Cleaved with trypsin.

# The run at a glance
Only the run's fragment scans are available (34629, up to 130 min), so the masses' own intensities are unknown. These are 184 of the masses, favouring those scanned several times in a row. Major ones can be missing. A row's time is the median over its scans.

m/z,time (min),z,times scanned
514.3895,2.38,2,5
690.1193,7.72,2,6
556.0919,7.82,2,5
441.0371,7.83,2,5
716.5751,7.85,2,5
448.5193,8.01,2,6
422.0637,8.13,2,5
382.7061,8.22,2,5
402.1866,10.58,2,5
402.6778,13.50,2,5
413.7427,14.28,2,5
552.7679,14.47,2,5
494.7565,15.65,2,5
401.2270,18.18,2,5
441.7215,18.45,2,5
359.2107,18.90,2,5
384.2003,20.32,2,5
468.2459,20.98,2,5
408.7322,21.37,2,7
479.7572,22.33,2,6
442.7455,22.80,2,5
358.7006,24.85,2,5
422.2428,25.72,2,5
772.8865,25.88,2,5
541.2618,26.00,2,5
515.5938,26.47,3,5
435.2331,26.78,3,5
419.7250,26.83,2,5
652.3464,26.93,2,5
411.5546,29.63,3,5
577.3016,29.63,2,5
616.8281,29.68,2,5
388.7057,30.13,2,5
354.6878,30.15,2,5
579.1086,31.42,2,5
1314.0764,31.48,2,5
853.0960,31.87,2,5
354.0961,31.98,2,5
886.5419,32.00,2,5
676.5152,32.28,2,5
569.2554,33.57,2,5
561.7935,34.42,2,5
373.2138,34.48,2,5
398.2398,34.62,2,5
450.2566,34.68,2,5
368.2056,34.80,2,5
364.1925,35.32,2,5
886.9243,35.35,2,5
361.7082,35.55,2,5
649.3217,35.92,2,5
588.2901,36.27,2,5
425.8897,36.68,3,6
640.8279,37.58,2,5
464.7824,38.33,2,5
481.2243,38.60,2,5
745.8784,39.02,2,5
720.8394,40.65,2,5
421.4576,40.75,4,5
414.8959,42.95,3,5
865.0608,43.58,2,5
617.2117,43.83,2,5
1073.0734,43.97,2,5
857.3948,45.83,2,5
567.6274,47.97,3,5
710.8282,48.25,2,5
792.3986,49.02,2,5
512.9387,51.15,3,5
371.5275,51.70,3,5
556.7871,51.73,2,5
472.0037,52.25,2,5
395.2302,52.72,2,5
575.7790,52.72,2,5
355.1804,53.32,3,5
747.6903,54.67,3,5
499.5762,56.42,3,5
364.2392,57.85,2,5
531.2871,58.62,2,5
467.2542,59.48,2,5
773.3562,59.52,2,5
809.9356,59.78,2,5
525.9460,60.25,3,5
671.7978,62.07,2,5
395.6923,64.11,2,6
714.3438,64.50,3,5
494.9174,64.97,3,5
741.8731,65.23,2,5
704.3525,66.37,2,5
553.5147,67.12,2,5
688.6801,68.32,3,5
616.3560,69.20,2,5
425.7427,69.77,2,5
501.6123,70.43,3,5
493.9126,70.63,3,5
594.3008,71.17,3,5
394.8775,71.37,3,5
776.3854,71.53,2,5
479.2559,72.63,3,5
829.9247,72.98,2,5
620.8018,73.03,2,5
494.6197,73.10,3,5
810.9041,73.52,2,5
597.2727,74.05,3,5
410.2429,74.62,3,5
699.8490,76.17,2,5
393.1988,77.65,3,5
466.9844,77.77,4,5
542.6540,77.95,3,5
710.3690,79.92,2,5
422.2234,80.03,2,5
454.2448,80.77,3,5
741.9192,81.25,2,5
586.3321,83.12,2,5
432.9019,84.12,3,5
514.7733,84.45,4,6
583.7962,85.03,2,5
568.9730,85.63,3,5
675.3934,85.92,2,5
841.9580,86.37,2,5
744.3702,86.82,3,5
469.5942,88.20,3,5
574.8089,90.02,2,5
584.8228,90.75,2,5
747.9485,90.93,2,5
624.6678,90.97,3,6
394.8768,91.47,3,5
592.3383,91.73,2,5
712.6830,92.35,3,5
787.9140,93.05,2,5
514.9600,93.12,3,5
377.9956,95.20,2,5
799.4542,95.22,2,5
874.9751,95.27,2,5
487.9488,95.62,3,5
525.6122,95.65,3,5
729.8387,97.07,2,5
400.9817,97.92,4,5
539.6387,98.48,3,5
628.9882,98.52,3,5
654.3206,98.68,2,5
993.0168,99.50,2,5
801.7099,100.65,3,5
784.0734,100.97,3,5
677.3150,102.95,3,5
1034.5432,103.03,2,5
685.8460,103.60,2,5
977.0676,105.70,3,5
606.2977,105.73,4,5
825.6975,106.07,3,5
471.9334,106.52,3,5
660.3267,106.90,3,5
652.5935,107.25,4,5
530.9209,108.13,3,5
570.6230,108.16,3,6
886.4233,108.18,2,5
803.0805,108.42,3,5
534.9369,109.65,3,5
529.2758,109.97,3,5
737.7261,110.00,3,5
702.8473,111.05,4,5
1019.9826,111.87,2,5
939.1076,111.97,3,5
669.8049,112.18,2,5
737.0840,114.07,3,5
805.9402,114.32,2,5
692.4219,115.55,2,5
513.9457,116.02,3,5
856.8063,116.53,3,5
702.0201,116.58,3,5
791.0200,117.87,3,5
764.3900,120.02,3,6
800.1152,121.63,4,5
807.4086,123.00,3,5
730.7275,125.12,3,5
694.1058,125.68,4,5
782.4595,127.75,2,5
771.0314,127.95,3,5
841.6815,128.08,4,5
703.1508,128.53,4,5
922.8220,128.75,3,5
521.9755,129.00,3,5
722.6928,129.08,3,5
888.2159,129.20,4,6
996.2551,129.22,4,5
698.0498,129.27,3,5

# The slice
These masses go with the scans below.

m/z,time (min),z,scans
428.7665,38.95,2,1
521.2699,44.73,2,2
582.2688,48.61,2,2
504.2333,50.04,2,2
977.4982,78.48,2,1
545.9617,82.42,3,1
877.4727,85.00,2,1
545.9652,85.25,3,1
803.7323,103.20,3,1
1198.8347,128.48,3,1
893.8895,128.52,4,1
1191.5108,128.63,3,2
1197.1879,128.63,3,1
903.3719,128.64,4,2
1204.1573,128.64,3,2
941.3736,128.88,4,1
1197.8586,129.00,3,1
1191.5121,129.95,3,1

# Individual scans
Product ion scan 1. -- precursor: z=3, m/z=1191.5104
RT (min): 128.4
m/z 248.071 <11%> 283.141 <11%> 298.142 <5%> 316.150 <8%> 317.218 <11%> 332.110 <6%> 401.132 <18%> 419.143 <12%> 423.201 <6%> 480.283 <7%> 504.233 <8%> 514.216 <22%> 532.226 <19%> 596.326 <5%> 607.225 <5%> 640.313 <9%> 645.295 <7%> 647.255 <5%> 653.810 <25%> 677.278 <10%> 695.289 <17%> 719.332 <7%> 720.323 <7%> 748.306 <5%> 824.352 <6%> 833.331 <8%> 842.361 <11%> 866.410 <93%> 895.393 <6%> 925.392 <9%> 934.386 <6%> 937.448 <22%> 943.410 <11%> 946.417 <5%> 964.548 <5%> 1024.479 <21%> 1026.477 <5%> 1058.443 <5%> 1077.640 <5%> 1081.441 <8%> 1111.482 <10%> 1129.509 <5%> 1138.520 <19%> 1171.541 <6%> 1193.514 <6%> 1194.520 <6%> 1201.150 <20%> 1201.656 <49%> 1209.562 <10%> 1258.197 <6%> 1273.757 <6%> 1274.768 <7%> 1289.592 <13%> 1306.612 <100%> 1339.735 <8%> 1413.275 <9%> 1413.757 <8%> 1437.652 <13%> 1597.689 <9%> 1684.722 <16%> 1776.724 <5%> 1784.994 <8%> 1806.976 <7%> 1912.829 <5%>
Annotated peaks: y3+ at 317.22 | y4+ at 480.28 | y5+ at 640.31 | y7+ at 866.41 | y8+ at 937.45 | y9+ at 1024.48 | y10+ at 1138.52 | y11+ at 1209.56 | y12+ at 1306.61 | y12++ at 653.81 | y13+ at 1437.65 | y13++ at 719.33 | y14+ at 1597.69 | y15+ at 1684.72 | y17+ at 1912.83 | b3+ at 332.11 | b4+ at 419.14 | b5+ at 532.23 | b6+ at 695.29 | b7+ at 842.36 | b8+ at 943.41 | y9-NH3++ at 504.23 | y12-NH3+ at 1289.59 | y12-NH3++ at 645.30 | b4-H2O+ at 401.13 | b5-H2O+ at 514.22 | b6-H2O+ at 677.28 | b7-H2O+ at 824.35 | b8-H2O+ at 925.39 | b9-H2O+ at 1111.48 | int SC[+57.0215] at 248.07 | int PAN at 283.14 | int APE at 298.14 | int DSL at 316.15
Interpretation: DTDSLYFTWDTDSIDISC[+57.0215]MPANSAPEC[+57.0215]YGLK, probability 99%

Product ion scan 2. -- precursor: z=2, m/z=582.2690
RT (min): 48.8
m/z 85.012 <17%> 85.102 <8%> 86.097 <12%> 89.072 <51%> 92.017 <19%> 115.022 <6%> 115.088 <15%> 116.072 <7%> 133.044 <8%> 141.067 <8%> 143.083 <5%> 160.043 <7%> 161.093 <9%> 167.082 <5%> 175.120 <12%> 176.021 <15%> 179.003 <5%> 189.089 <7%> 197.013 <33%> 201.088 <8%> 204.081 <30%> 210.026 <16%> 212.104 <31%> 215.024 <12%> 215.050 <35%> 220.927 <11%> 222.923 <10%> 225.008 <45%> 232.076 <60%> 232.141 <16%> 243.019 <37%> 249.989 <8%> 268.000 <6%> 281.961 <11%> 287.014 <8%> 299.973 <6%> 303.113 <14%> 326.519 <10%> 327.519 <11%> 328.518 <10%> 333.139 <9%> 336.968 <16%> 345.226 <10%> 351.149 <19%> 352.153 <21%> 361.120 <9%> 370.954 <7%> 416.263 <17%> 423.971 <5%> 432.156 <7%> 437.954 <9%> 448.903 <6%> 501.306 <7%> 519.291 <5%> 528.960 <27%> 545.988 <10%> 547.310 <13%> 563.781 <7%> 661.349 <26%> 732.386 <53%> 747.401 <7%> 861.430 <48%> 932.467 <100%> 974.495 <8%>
Annotated peaks: y1+ at 175.12 | y2+ at 232.14 | y3+ at 345.23 | y4+ at 416.26 | y5+ at 547.31 | y6+ at 661.35 | y7+ at 732.39 | y8+ at 861.43 | y9+ at 932.47 | b2+ at 232.08 | b3+ at 303.11 | b4+ at 432.16 | a2+ at 204.08 | int C[+57.0215]AE at 361.12 | immonium L/I at 86.10 | immonium C(cam) at 133.04
Interpretation: AC[+57.0215]AEANMALGR, probability 99%

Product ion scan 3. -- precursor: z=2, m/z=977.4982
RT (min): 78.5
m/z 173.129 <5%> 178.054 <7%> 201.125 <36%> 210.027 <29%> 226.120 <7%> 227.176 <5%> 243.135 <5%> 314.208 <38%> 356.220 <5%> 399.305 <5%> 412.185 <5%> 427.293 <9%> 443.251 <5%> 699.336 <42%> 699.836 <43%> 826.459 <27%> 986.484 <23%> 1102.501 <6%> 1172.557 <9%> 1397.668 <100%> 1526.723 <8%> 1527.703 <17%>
Annotated peaks: y8+ at 826.46 | y9+ at 986.48 | y11+ at 1172.56 | y13+ at 1397.67 | y13++ at 699.34 | y14+ at 1526.72 | b2+ at 201.13 | b3+ at 314.21 | b4+ at 427.29 | a2+ at 173.13 | int PQ at 226.12 | int IL at 227.18 | int LE at 243.14 | int ILE at 356.22 | int PQAD at 412.19 | y13++ isotope at 699.84
Interpretation: TVILEPQADC[+57.0215]PAAQVANR with an M+1 precursor, probability 90%

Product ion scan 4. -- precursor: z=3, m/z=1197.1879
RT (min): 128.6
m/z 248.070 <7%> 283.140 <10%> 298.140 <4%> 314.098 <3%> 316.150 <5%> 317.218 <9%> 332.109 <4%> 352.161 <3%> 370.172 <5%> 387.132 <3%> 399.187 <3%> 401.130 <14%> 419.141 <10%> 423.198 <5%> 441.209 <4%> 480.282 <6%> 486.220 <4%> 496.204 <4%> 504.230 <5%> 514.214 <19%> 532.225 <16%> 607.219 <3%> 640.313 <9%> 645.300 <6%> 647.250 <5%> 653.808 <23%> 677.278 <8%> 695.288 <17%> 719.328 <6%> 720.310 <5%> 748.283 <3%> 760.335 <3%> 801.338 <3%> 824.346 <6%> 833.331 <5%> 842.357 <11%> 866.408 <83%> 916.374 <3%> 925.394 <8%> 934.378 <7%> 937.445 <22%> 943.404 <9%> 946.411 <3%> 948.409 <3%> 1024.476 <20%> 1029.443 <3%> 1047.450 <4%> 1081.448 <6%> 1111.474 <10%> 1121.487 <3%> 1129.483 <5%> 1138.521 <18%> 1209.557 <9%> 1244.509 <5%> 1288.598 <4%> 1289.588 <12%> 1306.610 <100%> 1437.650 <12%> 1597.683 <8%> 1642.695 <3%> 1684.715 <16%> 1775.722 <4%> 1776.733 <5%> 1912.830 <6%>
Annotated peaks: y3+ at 317.22 | y4+ at 480.28 | y5+ at 640.31 | y7+ at 866.41 | y8+ at 937.45 | y9+ at 1024.48 | y10+ at 1138.52 | y11+ at 1209.56 | y12+ at 1306.61 | y12++ at 653.81 | b3+ at 332.11 | b4+ at 419.14 | b5+ at 532.23 | b6+ at 695.29 | b7+ at 842.36 | b8+ at 943.40 | b9+ at 1129.48 | b10+ at 1244.51 | b15+ at 1775.72 | y9-NH3++ at 504.23 | y10-NH3+ at 1121.49 | y12-H2O+ at 1288.60 | y12-NH3+ at 1289.59 | y12-NH3++ at 645.30 | b3-H2O+ at 314.10 | b4-H2O+ at 401.13 | b5-H2O+ at 514.21 | b6-H2O+ at 677.28 | b7-H2O+ at 824.35 | b8-H2O+ at 925.39 | b9-H2O+ at 1111.47 | b14-H2O+ at 1642.70 | int SC[+57.0215] at 248.07 | int PAN at 283.14 | int APE at 298.14 | int DSL at 316.15 | int PANS at 370.17 | int PEC[+57.0215] at 387.13 | int PANSA at 441.21 | int PEC[+57.0215]YG at 607.22 | b15+ isotope at 1776.73
Interpretation: DTDSLYFTWDTDSIDISC[+57.0215]M[+15.9949]PANSAPEC[+57.0215]YGLK with an M+1 precursor, probability 50%; DTDSLYFTW[+15.9949]DTDSIDISC[+57.0215]MPANSAPEC[+57.0215]YGLK with an M+1 precursor, probability 35%

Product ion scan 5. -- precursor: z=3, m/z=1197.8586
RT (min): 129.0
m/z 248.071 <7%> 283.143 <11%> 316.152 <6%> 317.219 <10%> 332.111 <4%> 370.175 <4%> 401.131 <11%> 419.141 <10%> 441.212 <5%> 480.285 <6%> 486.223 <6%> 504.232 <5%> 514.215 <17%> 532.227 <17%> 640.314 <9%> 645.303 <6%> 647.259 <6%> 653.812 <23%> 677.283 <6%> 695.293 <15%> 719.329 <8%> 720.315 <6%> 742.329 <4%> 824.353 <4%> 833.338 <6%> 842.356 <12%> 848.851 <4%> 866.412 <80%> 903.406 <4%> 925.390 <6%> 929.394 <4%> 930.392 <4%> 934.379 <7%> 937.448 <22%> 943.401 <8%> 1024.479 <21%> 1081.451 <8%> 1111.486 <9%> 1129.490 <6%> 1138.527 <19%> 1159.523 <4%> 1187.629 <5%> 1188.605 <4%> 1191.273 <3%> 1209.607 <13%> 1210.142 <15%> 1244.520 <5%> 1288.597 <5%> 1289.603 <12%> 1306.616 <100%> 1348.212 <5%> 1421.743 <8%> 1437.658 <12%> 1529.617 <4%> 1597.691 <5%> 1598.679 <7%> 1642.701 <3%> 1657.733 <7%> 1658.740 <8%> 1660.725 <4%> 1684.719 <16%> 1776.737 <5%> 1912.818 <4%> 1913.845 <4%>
Annotated peaks: y3+ at 317.22 | y4+ at 480.29 | y5+ at 640.31 | y7+ at 866.41 | y8+ at 937.45 | y9+ at 1024.48 | y10+ at 1138.53 | y12+ at 1306.62 | y12++ at 653.81 | b3+ at 332.11 | b4+ at 419.14 | b5+ at 532.23 | b6+ at 695.29 | b7+ at 842.36 | b8+ at 943.40 | b9+ at 1129.49 | b10+ at 1244.52 | b14+ at 1660.73 | y9-NH3++ at 504.23 | y12-H2O+ at 1288.60 | y12-NH3+ at 1289.60 | y12-NH3++ at 645.30 | b4-H2O+ at 401.13 | b5-H2O+ at 514.22 | b6-H2O+ at 677.28 | b7-H2O+ at 824.35 | b8-H2O+ at 925.39 | b9-H2O+ at 1111.49 | b13-H2O+ at 1529.62 | b14-H2O+ at 1642.70 | int SC[+57.0215] at 248.07 | int PAN at 283.14 | int DSL at 316.15 | int PANS at 370.18 | int PANSA at 441.21
Interpretation: DTDSLYFTWDTDSIDISC[+57.0215]M[+15.9949]PANSAPEC[+57.0215]YGLK with an M+3 precursor, probability 75%; DTDSLYFTW[+15.9949]DTDSIDISC[+57.0215]MPANSAPEC[+57.0215]YGLK with an M+3 precursor, probability 15%

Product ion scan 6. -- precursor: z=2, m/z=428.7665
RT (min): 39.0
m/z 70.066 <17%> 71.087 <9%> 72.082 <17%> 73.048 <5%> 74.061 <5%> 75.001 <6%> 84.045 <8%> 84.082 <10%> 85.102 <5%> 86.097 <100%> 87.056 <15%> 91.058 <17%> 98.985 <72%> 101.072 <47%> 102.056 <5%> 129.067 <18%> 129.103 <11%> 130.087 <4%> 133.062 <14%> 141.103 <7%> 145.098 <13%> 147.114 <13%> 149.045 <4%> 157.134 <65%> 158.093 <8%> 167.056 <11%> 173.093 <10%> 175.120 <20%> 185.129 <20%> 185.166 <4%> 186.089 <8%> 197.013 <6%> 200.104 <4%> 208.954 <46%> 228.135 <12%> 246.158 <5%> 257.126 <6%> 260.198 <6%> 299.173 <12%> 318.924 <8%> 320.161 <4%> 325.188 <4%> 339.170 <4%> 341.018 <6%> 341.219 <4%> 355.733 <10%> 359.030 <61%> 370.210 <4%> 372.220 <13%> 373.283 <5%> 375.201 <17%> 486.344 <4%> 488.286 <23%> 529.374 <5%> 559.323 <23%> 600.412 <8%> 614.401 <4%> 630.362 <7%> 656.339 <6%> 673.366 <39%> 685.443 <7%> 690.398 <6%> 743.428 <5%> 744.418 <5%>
Annotated peaks: y1+ at 147.11 | y2+ at 260.20 | y3+ at 373.28 | y5+ at 529.37 | y6+ at 600.41 | b2+ at 129.07 | b3+ at 257.13 | y1-H2O+ at 129.10 | y1-NH3+ at 130.09 | a2+ at 101.07 | int AGV at 228.14 | int AGVL at 341.22 | immonium V at 72.08 | immonium Q-NH3 at 84.05 | immonium K-NH3 at 84.08 | immonium L/I at 86.10
Interpretation: GAQAGVLIK, probability 75%; something else, probability 25%

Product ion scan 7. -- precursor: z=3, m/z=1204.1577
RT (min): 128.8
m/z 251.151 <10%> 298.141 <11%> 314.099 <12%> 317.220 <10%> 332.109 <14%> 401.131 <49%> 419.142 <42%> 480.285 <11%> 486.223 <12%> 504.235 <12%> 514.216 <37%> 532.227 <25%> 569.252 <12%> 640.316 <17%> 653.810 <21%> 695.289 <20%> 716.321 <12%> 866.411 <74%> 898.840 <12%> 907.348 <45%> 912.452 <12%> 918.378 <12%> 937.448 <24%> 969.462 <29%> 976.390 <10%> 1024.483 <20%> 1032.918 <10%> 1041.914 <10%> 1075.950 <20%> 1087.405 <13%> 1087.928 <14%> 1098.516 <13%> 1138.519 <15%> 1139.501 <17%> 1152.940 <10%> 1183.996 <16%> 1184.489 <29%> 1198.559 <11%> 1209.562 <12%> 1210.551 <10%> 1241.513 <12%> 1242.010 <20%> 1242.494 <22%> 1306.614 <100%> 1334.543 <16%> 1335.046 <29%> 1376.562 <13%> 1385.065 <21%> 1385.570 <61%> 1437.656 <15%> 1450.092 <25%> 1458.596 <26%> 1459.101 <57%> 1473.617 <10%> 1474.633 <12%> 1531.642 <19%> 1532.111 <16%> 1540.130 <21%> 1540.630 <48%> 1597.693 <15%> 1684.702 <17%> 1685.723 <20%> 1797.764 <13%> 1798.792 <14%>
Annotated peaks: nothing assigned
Interpretation: no peptide assigned

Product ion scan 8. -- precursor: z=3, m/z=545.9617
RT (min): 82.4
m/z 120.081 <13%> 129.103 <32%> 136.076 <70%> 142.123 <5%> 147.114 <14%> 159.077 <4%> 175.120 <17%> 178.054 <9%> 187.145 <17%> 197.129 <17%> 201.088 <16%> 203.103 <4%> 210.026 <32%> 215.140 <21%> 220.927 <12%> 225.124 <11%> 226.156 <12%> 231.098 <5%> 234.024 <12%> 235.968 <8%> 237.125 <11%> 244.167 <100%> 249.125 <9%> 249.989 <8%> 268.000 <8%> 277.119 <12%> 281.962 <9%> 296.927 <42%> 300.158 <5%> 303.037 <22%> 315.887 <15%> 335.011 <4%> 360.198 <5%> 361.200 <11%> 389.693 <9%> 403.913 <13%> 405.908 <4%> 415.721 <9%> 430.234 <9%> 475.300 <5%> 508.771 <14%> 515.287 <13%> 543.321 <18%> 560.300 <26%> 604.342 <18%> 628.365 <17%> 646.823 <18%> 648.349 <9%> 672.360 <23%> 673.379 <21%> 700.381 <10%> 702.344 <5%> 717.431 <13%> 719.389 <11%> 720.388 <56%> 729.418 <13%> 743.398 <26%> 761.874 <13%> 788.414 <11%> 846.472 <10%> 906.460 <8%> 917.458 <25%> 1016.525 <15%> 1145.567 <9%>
Annotated peaks: y1+ at 147.11 | y4+ at 475.30 | y5+ at 604.34 | y6+ at 717.43 | y7+ at 846.47 | y12++ at 628.37 | y14++ at 700.38 | b7+ at 648.35 | b8+ at 719.39 | b8++ at 360.20 | y1-H2O+ at 129.10
Interpretation: VHGSPLGAAEIEATRK, probability 90%
Probable second peptide in the scan: VKDTAITYAELADPK (3+), giving y2+ at 244.17 | y4+ at 430.23 | b5+ at 515.29 | y6+ at 672.36 | b7+ at 729.42 | y7+ at 743.40 | y8+ at 906.46

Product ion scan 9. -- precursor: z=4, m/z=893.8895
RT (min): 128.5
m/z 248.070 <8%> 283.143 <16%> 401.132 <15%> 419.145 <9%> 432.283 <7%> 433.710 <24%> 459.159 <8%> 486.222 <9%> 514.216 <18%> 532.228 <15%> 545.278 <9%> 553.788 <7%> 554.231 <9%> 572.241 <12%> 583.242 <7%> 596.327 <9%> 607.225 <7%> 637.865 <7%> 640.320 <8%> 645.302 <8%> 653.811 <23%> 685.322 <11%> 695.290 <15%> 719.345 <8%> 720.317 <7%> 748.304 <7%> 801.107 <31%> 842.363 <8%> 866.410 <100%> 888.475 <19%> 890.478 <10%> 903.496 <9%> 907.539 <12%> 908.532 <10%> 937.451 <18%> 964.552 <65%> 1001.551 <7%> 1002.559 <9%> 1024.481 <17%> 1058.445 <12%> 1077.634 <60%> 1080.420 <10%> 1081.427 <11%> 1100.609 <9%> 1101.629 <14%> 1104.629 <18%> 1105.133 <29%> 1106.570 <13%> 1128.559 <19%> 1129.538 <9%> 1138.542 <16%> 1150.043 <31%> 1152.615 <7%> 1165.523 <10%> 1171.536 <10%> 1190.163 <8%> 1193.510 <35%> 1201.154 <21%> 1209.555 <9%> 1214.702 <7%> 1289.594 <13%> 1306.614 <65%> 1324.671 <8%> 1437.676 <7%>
The same neutral mass as scan 1, in a different charge state and at about the same time. Recurring here: that scan's y8+, y9+, y10+, y11+, y12+, y12++, y13+ and y13++.
Annotated peaks: y5+ at 640.32 | y7+ at 866.41 | y7++ at 433.71 | y8+ at 937.45 | y9+ at 1024.48 | y10+ at 1138.54 | y11+ at 1209.56 | y12+ at 1306.61 | y12++ at 653.81 | y13+ at 1437.68 | y13++ at 719.35 | b4+ at 419.15 | b5+ at 532.23 | b6+ at 695.29 | b7+ at 842.36 | y12-NH3+ at 1289.59 | y12-NH3++ at 645.30 | b4-H2O+ at 401.13 | b5-H2O+ at 514.22 | int PAN at 283.14 | int PEC[+57.0215]YG at 607.23
Interpretation: DTDSLYFTWDTDSIDISC[+57.0215]MPANSAPEC[+57.0215]YGLK, probability 90%

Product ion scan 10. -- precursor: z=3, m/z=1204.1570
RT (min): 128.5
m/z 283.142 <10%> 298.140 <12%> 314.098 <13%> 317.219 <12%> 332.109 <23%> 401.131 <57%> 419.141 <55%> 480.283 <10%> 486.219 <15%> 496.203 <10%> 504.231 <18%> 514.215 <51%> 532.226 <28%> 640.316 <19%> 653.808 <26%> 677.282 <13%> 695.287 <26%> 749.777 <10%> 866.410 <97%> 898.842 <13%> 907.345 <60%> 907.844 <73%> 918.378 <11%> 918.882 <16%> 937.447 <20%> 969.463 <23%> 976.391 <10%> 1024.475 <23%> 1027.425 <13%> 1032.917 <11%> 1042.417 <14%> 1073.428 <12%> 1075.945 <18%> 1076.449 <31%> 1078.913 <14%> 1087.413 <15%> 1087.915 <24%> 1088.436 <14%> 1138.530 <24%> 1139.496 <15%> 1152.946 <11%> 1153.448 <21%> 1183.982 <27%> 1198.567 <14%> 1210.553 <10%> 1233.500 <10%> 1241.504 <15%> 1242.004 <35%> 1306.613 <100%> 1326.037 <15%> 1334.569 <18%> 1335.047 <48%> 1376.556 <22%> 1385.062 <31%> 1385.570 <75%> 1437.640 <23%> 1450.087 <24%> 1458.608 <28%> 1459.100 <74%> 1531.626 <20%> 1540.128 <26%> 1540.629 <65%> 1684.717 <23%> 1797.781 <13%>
Against scan 9, this peptide measures about 37.92 Da heavier. Recurring here: that scan's b6+, y5+, y7+, y8+, y9+, y10+, y12+ and y12++.
Annotated peaks: y3+ at 317.22 | y4+ at 480.28 | y5+ at 640.32 | y7+ at 866.41 | y8+ at 937.45 | y9+ at 1024.48 | y10+ at 1138.53 | y12+ at 1306.61 | y12++ at 653.81 | y13+ at 1437.64 | y15+ at 1684.72 | y16+ at 1797.78 | y21++ at 1183.98 | y22++ at 1241.50 | y24++ at 1385.06 | y25++ at 1458.61 | y26++ at 1540.13 | b3+ at 332.11 | b4+ at 419.14 | b5+ at 532.23 | b6+ at 695.29 | y9-NH3++ at 504.23 | y23-NH3++ at 1326.04 | y24-NH3++ at 1376.56 | y25-NH3++ at 1450.09 | y26-NH3++ at 1531.63 | b3-H2O+ at 314.10 | b4-H2O+ at 401.13 | b5-H2O+ at 514.22 | b6-H2O+ at 677.28 | int PAN at 283.14 | int APE at 298.14 | y22++ isotope at 1242.00 | y24++ isotope at 1385.57 | y25++ isotope at 1459.10 | y26++ isotope at 1540.63
Interpretation: DTDSLYFTWDTDSIDISC[+57.0215]MPANSAPEC[+57.0215]YGLK and a calcium ion in place of two protons (+37.947 Da), position not fixed by the fragments, probability 90%

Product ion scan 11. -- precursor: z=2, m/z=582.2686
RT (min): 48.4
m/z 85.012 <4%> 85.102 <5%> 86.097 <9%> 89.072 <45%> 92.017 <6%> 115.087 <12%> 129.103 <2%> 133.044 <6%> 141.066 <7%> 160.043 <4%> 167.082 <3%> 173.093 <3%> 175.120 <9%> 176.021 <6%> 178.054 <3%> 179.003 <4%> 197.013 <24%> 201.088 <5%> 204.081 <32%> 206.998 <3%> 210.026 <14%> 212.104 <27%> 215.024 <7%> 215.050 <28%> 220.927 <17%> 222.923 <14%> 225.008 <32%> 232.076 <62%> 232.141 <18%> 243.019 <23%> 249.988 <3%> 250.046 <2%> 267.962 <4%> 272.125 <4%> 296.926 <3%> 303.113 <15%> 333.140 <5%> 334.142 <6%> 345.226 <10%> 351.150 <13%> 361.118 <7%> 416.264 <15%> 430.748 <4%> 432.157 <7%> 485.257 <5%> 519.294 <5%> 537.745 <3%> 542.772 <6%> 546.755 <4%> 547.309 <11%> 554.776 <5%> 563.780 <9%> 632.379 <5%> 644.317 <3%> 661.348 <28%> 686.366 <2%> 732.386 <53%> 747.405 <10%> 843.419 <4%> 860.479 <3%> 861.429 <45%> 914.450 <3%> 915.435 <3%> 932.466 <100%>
The same precursor as scan 2 and at about the same time. The peaks in common include scan 2's y2+, y3+, y4+, y5+, y6+, y7+, y8+ and y9+.
Annotated peaks: y1+ at 175.12 | y2+ at 232.14 | y3+ at 345.23 | y4+ at 416.26 | y5+ at 547.31 | y6+ at 661.35 | y7+ at 732.39 | y8+ at 861.43 | y9+ at 932.47 | y10++ at 546.76 | b2+ at 232.08 | b3+ at 303.11 | b4+ at 432.16 | y6-NH3+ at 644.32 | y8-H2O+ at 843.42 | y9-H2O+ at 914.45 | y9-NH3+ at 915.44 | y10-H2O++ at 537.75 | a2+ at 204.08 | int AE-CO at 173.09 | int AE at 201.09 | int AEA at 272.13 | int C[+57.0215]AE at 361.12 | immonium L/I at 86.10 | immonium C(cam) at 133.04
Interpretation: AC[+57.0215]AEANMALGR, probability 99%

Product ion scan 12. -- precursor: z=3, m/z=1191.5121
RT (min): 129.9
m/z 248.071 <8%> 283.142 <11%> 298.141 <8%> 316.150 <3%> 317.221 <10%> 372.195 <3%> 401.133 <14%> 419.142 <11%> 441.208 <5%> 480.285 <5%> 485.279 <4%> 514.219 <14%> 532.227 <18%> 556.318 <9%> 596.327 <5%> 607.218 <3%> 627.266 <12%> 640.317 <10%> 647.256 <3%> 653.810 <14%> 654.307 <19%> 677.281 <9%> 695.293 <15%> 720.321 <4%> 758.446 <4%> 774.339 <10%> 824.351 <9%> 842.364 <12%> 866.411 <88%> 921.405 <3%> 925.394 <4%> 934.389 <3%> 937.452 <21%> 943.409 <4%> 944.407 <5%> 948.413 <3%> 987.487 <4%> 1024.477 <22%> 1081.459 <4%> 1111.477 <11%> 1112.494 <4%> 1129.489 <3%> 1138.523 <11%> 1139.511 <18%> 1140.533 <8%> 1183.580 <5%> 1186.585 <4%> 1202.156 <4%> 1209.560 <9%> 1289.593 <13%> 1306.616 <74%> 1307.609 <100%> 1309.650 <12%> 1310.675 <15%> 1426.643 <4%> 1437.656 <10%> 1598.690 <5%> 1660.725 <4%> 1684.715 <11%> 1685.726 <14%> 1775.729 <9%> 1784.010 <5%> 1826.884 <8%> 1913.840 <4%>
The same precursor as scan 1. The peaks in common include that scan's y8+, y9+, y10+, y11+, y12+, y12++, y13+ and y15+.
Annotated peaks: y3+ at 317.22 | y4+ at 480.29 | y5+ at 640.32 | y7+ at 866.41 | y8+ at 937.45 | y9+ at 1024.48 | y10+ at 1138.52 | y11+ at 1209.56 | y12+ at 1306.62 | y12++ at 653.81 | y13+ at 1437.66 | y15+ at 1684.72 | b4+ at 419.14 | b5+ at 532.23 | b6+ at 695.29 | b7+ at 842.36 | b8+ at 943.41 | b9+ at 1129.49 | b14+ at 1660.73 | b15+ at 1775.73 | y12-NH3+ at 1289.59 | y17-NH3++ at 948.41 | b4-H2O+ at 401.13 | b5-H2O+ at 514.22 | b6-H2O+ at 677.28 | b7-H2O+ at 824.35 | b8-H2O+ at 925.39 | b9-H2O+ at 1111.48 | int SC[+57.0215] at 248.07 | int PAN at 283.14 | int APE at 298.14 | int DSL at 316.15 | int PANSA at 441.21 | int PEC[+57.0215]YG at 607.22 | y12++ isotope at 654.31 | b8+ isotope at 944.41 | y12+ isotope at 1307.61 | y15+ isotope at 1685.73
Interpretation: DTDSLYFTWDTDSIDISC[+57.0215]MPANSAPEC[+57.0215]YGLK, probability 99%

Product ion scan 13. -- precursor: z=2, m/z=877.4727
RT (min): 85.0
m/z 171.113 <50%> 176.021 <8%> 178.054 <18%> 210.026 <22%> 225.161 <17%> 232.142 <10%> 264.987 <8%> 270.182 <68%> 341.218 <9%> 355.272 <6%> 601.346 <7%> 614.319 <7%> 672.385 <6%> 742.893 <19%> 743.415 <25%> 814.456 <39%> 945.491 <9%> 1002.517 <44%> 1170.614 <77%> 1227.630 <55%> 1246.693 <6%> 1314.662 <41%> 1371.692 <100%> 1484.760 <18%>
Annotated peaks: y2+ at 232.14 | y5+ at 601.35 | y6+ at 672.39 | y7+ at 743.42 | y8+ at 814.46 | y9+ at 945.49 | y10+ at 1002.52 | y12+ at 1170.61 | y13+ at 1227.63 | y13++ at 614.32 | y14+ at 1314.66 | y15+ at 1371.69 | y16+ at 1484.76 | y16++ at 742.89 | b2+ at 171.11 | b3+ at 270.18 | int AVIG at 341.22
Interpretation: VAVIGSGPAGMAAAQQLGR, probability 99%

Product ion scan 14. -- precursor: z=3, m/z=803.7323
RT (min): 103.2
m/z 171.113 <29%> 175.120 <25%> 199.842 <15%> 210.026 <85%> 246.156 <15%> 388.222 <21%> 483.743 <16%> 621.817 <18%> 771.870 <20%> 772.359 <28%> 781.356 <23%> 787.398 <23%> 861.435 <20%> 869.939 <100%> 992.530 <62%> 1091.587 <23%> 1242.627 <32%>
Annotated peaks: y1+ at 175.12 | y2+ at 246.16 | y7+ at 787.40 | y12+ at 1242.63 | y12++ at 621.82 | y15++ at 771.87 | y17++ at 869.94 | b2+ at 171.11
Interpretation: VAAGEELPVGQDGIGLDGHAFEAR with an M+1 precursor, probability 90%

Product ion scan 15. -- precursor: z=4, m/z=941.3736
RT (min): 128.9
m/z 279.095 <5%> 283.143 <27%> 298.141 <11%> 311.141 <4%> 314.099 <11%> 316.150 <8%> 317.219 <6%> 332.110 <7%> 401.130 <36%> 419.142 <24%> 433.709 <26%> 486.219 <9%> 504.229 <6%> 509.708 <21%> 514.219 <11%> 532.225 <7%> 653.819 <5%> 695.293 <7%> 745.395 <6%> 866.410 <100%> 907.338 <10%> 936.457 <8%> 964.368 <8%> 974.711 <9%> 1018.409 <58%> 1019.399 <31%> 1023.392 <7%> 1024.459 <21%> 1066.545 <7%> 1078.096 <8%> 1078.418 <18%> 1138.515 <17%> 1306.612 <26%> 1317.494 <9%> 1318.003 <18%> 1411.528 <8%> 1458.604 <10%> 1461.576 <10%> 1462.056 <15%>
Annotated peaks: nothing assigned
Interpretation: none found

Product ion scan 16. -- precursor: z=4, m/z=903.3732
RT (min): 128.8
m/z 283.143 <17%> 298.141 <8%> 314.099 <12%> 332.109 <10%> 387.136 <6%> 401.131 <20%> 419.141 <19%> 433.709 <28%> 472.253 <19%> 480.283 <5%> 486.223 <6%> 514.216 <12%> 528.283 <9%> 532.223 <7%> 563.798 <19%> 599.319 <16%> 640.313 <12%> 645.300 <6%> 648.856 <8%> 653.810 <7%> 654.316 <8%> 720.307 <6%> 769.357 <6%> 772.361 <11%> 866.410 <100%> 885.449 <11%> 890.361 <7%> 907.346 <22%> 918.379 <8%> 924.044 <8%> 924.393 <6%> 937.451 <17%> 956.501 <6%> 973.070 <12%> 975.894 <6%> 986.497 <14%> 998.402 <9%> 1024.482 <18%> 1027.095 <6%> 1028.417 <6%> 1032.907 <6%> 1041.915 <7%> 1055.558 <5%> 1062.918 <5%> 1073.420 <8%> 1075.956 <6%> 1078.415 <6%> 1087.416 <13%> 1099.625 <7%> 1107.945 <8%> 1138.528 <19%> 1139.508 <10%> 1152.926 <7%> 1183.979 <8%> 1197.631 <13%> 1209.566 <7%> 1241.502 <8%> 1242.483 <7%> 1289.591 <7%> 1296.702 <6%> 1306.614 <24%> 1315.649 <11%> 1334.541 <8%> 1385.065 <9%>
The same neutral mass as scan 10, in a different charge state and at about the same time. A modification may sit on another residue here, which would move the fragments between the two sites. Shared peaks include scan 10's y8+, y9+, y10+, y12+, y12++, y21++, y22++ and y24++.
Annotated peaks: y4+ at 480.28 | y5+ at 640.31 | y6+ at 769.36 | y7+ at 866.41 | y7++ at 433.71 | y8+ at 937.45 | y9+ at 1024.48 | y10+ at 1138.53 | y11+ at 1209.57 | y12+ at 1306.61 | y12++ at 653.81 | y17++ at 975.89 | y19++ at 1075.96 | y21++ at 1183.98 | y22++ at 1241.50 | y23++ at 1334.54 | y24++ at 1385.07 | b3+ at 332.11 | b4+ at 419.14 | b5+ at 532.22 | y12-NH3+ at 1289.59 | y12-NH3++ at 645.30 | b3-H2O+ at 314.10 | b4-H2O+ at 401.13 | b5-H2O+ at 514.22 | int PAN at 283.14 | int APE at 298.14 | int PEC[+57.0215] at 387.14 | int PEC[+57.0215]YGL at 720.31 | y12++ isotope at 654.32
Interpretation: DTDSLYFTWDTDSIDISC[+57.0215]MPANSAPEC[+57.0215]YGLK and a calcium ion in place of two protons (+37.947 Da), position not fixed by the fragments, probability 90%

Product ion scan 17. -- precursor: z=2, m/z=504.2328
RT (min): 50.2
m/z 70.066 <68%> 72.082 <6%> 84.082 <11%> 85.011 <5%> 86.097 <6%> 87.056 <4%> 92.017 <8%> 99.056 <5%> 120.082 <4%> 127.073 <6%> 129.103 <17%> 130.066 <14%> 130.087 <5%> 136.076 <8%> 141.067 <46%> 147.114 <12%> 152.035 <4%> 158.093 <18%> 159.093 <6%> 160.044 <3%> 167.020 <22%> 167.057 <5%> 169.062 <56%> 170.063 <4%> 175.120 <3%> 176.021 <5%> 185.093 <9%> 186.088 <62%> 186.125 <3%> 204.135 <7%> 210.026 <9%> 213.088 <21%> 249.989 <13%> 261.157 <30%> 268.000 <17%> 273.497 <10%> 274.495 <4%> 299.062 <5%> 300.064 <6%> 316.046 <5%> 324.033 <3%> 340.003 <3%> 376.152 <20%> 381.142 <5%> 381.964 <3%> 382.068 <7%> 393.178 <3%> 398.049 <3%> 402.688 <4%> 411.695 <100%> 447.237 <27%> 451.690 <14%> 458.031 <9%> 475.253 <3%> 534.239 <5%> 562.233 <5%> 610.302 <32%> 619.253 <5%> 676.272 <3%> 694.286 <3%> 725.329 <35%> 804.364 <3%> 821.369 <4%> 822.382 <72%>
Annotated peaks: y1+ at 147.11 | y2+ at 204.14 | y3+ at 261.16 | y4+ at 447.24 | y5+ at 610.30 | y6+ at 725.33 | y7+ at 822.38 | y7++ at 411.70 | b2+ at 186.09 | y1-H2O+ at 129.10 | y1-NH3+ at 130.09 | y2-H2O+ at 186.13 | y7-H2O+ at 804.36 | y7-H2O++ at 402.69 | b2-NH3+ at 169.06 | b4-NH3+ at 381.14 | a2+ at 158.09 | int PD-CO at 185.09 | int PD at 213.09 | int PDY at 376.15 | int PDYW at 562.23 | int PDYWG at 619.25 | int PDYWGG at 676.27 | immonium P at 70.07 | immonium K-NH3 at 84.08 | immonium N at 87.06 | immonium Y at 136.08 | immonium W at 159.09
Interpretation: ANPDYWGGK, probability 99%

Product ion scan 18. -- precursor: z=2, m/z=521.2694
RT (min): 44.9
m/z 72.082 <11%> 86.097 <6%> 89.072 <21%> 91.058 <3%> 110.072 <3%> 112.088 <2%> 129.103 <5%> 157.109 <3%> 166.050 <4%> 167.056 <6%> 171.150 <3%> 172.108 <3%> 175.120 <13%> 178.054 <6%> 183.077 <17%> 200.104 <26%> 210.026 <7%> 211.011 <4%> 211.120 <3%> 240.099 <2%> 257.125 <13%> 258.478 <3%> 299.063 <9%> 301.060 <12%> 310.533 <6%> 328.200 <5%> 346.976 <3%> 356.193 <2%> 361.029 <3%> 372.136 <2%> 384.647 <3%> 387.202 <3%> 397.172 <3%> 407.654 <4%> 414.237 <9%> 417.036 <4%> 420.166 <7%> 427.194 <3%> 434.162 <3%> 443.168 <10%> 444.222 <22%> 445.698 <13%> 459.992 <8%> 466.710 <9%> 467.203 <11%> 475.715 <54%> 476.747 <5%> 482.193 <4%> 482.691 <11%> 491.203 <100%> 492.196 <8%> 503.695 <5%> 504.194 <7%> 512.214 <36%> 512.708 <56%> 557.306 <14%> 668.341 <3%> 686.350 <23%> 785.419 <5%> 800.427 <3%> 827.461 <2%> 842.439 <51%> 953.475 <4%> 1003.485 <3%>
Annotated peaks: y1+ at 175.12 | y3+ at 387.20 | y4+ at 444.22 | y5+ at 557.31 | y6+ at 686.35 | y7+ at 785.42 | y8+ at 842.44 | b2+ at 200.10 | b3+ at 257.13 | b4+ at 356.19 | y1-H2O+ at 157.11 | y4-NH3+ at 427.19 | y6-H2O+ at 668.34 | y9-NH3+ at 953.48 | y9-H2O++ at 476.75 | b2-NH3+ at 183.08 | b3-NH3+ at 240.10 | a2+ at 172.11 | a4+ at 328.20 | immonium V at 72.08 | immonium L/I at 86.10 | immonium R-NH3 at 112.09
Interpretation: AQGVEIGPDR, probability 99%

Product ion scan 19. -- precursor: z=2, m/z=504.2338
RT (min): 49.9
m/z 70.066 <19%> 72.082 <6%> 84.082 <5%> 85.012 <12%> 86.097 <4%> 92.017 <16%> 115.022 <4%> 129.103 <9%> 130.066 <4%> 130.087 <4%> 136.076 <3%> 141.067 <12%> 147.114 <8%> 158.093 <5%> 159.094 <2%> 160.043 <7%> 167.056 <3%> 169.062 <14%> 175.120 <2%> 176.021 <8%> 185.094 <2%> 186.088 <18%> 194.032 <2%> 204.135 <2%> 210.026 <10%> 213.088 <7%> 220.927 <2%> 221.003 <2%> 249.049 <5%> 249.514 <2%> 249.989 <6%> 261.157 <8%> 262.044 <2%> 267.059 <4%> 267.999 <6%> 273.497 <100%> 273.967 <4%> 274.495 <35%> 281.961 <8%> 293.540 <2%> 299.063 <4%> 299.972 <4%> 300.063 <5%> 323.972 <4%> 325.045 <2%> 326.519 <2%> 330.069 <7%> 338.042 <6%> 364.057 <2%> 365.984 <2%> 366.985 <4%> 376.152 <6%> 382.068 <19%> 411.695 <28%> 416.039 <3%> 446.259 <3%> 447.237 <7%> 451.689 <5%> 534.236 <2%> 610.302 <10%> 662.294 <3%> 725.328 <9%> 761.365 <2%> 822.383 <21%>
Same precursor as scan 17 and at about the same time. Recurring here: scan 17's y1+, y2+, y3+, y4+, y5+, y6+, y7+ and y7++.
Annotated peaks: y1+ at 147.11 | y2+ at 204.14 | y3+ at 261.16 | y4+ at 447.24 | y5+ at 610.30 | y6+ at 725.33 | y7+ at 822.38 | y7++ at 411.70 | b2+ at 186.09 | y1-H2O+ at 129.10 | y1-NH3+ at 130.09 | b2-NH3+ at 169.06 | a2+ at 158.09 | int PDY at 376.15 | immonium P at 70.07 | immonium K-NH3 at 84.08 | immonium Y at 136.08 | immonium W at 159.09
Interpretation: ANPDYWGGK, probability 99%

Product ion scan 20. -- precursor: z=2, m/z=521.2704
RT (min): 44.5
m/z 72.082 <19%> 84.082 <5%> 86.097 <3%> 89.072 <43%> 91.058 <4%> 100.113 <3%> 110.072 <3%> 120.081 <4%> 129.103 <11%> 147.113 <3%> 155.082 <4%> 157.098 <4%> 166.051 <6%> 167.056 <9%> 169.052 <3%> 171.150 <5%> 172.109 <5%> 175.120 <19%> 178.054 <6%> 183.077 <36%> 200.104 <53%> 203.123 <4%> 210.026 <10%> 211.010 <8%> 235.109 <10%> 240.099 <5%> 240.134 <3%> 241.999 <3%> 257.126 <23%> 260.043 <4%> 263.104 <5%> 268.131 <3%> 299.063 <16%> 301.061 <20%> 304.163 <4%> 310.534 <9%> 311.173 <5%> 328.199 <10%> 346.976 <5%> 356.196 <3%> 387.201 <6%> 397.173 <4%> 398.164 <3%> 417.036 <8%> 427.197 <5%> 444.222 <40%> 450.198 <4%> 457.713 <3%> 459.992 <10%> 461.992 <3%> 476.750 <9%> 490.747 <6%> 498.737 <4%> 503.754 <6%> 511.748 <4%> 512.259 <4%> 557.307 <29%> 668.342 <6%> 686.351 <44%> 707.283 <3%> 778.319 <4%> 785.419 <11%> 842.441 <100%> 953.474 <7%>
Same precursor as scan 18 and at about the same time. Recurring here: scan 18's b4+, y1+, y3+, y4+, y5+, y6+, y7+ and y8+.
Annotated peaks: y1+ at 175.12 | y3+ at 387.20 | y4+ at 444.22 | y5+ at 557.31 | y6+ at 686.35 | y7+ at 785.42 | y8+ at 842.44 | b2+ at 200.10 | b3+ at 257.13 | b4+ at 356.20 | y4-NH3+ at 427.20 | y6-H2O+ at 668.34 | y9-NH3+ at 953.47 | y9-H2O++ at 476.75 | b2-NH3+ at 183.08 | b3-NH3+ at 240.10 | a2+ at 172.11 | a4+ at 328.20 | int GV-CO at 129.10 | int GP at 155.08 | int GV at 157.10 | immonium V at 72.08 | immonium L/I at 86.10
Interpretation: AQGVEIGPDR, probability 99%

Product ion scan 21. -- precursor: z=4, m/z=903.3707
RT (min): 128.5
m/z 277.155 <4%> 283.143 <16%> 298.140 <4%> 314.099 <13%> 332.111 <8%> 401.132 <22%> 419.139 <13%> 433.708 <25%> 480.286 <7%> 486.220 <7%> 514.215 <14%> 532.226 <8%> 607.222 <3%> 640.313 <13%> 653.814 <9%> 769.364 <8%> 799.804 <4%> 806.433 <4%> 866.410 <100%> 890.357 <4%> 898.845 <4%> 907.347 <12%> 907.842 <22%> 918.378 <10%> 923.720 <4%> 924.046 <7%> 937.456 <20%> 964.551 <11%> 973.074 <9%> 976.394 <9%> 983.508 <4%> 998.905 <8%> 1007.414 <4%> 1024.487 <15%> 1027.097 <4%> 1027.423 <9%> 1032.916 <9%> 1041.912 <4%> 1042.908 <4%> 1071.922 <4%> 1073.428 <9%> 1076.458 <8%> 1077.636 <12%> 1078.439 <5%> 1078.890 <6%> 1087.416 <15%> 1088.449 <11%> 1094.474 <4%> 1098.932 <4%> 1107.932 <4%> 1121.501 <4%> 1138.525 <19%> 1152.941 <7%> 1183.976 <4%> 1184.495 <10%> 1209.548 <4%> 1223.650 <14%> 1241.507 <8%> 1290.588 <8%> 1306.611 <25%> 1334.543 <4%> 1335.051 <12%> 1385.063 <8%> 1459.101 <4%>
Same neutral mass as scan 10, at another charge and at about the same time. The peaks in common include that scan's y8+, y9+, y10+, y12+, y12++, y21++, y22++ and y24++.
Annotated peaks: y4+ at 480.29 | y5+ at 640.31 | y6+ at 769.36 | y7+ at 866.41 | y7++ at 433.71 | y8+ at 937.46 | y9+ at 1024.49 | y10+ at 1138.53 | y11+ at 1209.55 | y12+ at 1306.61 | y12++ at 653.81 | y21++ at 1183.98 | y22++ at 1241.51 | y23++ at 1334.54 | y24++ at 1385.06 | b3+ at 332.11 | b4+ at 419.14 | b5+ at 532.23 | y10-NH3+ at 1121.50 | b3-H2O+ at 314.10 | b4-H2O+ at 401.13 | b5-H2O+ at 514.22 | int LY at 277.16 | int PAN at 283.14 | int APE at 298.14 | int PEC[+57.0215]YG at 607.22 | y23++ isotope at 1335.05
Interpretation: DTDSLYFTWDTDSIDISC[+57.0215]MPANSAPEC[+57.0215]YGLK + a calcium ion in place of two protons (+37.947 Da) (site open), probability 90%

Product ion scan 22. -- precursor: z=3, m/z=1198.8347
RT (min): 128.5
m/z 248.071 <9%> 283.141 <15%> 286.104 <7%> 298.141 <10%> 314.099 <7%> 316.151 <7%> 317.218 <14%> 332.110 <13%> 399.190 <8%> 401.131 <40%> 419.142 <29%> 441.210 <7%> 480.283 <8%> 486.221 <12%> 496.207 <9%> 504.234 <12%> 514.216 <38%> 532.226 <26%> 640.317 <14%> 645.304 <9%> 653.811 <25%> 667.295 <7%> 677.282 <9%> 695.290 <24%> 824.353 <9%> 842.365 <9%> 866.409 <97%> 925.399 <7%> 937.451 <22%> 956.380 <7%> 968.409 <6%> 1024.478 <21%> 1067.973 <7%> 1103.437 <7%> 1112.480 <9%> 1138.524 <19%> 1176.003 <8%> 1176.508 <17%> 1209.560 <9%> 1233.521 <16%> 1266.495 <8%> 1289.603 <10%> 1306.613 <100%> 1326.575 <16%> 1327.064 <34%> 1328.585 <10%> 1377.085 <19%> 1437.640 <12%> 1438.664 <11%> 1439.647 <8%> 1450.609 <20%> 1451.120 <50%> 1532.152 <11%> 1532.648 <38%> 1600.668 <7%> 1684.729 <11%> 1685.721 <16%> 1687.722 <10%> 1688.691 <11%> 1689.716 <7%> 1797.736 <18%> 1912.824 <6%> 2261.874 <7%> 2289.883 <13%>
Compared with scan 9, the neutral mass is about 21.95 Da heavier. The peaks in common include that scan's y5+, y7+, y8+, y9+, y10+, y11+, y12+ and y12++.
Annotated peaks: y3+ at 317.22 | y4+ at 480.28 | y5+ at 640.32 | y7+ at 866.41 | y8+ at 937.45 | y9+ at 1024.48 | y10+ at 1138.52 | y11+ at 1209.56 | y12+ at 1306.61 | y12++ at 653.81 | y13+ at 1437.64 | y15+ at 1684.73 | y19++ at 1067.97 | y21++ at 1176.00 | y22++ at 1233.52 | y23++ at 1326.58 | y24++ at 1377.09 | y25++ at 1450.61 | y26++ at 1532.15 | y29++ at 1689.72 | b3+ at 332.11 | b4+ at 419.14 | b5+ at 532.23 | b6+ at 695.29 | b7+ at 842.37 | b15+ at 1797.74 | y9-NH3++ at 504.23 | y12-NH3+ at 1289.60 | y12-NH3++ at 645.30 | b3-H2O+ at 314.10 | b4-H2O+ at 401.13 | b5-H2O+ at 514.22 | b6-H2O+ at 677.28 | b7-H2O+ at 824.35 | b8-H2O+ at 925.40 | a6+ at 667.30 | int SC[+57.0215] at 248.07 | int PAN at 283.14 | int APE at 298.14 | int DSL at 316.15 | int PANSA at 441.21 | y21++ isotope at 1176.51 | y25++ isotope at 1451.12 | y26++ isotope at 1532.65 | y15+ isotope at 1685.72
Interpretation: DTDSLYFTWDTDSIDISC[+57.0215]MPANSAPEC[+57.0215]YGLK with a sodium ion in place of a proton (+21.982 Da); the site is not settled, probability 90%

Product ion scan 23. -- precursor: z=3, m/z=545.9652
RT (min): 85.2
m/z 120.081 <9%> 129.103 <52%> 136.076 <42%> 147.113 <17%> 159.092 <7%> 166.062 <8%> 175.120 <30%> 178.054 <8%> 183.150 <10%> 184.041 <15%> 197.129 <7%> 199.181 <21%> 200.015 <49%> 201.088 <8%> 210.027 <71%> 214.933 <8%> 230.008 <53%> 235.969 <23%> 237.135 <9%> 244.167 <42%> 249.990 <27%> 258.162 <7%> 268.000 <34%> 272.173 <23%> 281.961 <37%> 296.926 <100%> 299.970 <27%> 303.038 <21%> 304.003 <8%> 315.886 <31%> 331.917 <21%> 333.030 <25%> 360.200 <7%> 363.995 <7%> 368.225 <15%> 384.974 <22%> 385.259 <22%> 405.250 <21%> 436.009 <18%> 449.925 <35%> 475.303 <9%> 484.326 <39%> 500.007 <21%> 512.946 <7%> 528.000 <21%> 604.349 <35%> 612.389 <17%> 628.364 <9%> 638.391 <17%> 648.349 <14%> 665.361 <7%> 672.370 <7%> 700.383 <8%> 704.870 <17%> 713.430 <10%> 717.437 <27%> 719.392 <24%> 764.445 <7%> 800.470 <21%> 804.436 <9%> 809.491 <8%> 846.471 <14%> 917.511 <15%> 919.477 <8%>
Same precursor as scan 8, but 3 min later. Recurring here: that scan's b8++, y1+, y4+, y5+, y6+, y7+, y12++ and y14++.
Annotated peaks: y1+ at 147.11 | y4+ at 475.30 | y5+ at 604.35 | y6+ at 717.44 | y7+ at 846.47 | y8+ at 917.51 | y12++ at 628.36 | y14++ at 700.38 | y15+++ at 512.95 | b2+ at 237.14 | b7+ at 648.35 | b8+ at 719.39 | b8++ at 360.20 | b10+ at 919.48 | y1-H2O+ at 129.10
Interpretation: VHGSPLGAAEIEATRK, probability 90%

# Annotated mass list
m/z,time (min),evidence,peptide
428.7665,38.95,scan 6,GAQAGVLIK (uncertain)
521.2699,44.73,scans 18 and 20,AQGVEIGPDR
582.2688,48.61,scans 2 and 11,AC[+57.0215]AEANMALGR
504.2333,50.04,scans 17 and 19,ANPDYWGGK
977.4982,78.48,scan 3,TVILEPQADC[+57.0215]PAAQVANR with an M+1 precursor
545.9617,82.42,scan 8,VHGSPLGAAEIEATRK
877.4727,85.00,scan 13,VAVIGSGPAGMAAAQQLGR
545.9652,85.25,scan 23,VHGSPLGAAEIEATRK
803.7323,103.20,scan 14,VAAGEELPVGQDGIGLDGHAFEAR with an M+1 precursor
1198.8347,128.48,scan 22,DTDSLYFTWDTDSIDISC[+57.0215]MPANSAPEC[+57.0215]YGLK with a sodium ion in place of a proton (+21.982 Da) (unlocalised)
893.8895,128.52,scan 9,DTDSLYFTWDTDSIDISC[+57.0215]MPANSAPEC[+57.0215]YGLK
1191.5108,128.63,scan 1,DTDSLYFTWDTDSIDISC[+57.0215]MPANSAPEC[+57.0215]YGLK
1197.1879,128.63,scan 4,DTDSLYFTWDTDSIDISC[+57.0215]M[+15.9949]PANSAPEC[+57.0215]YGLK with an M+1 precursor (site uncertain)
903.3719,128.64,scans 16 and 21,DTDSLYFTWDTDSIDISC[+57.0215]MPANSAPEC[+57.0215]YGLK with a calcium ion in place of two protons (+37.947 Da); the site is not settled
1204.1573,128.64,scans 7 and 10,"DTDSLYFTWDTDSIDISC[+57.0215]MPANSAPEC[+57.0215]YGLK, carrying a calcium ion in place of two protons (+37.947 Da) at an undetermined site"
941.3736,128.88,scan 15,unknown
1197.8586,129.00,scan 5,DTDSLYFTWDTDSIDISC[+57.0215]M[+15.9949]PANSAPEC[+57.0215]YGLK with an M+3 precursor (site uncertain)
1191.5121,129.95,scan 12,DTDSLYFTWDTDSIDISC[+57.0215]MPANSAPEC[+57.0215]YGLK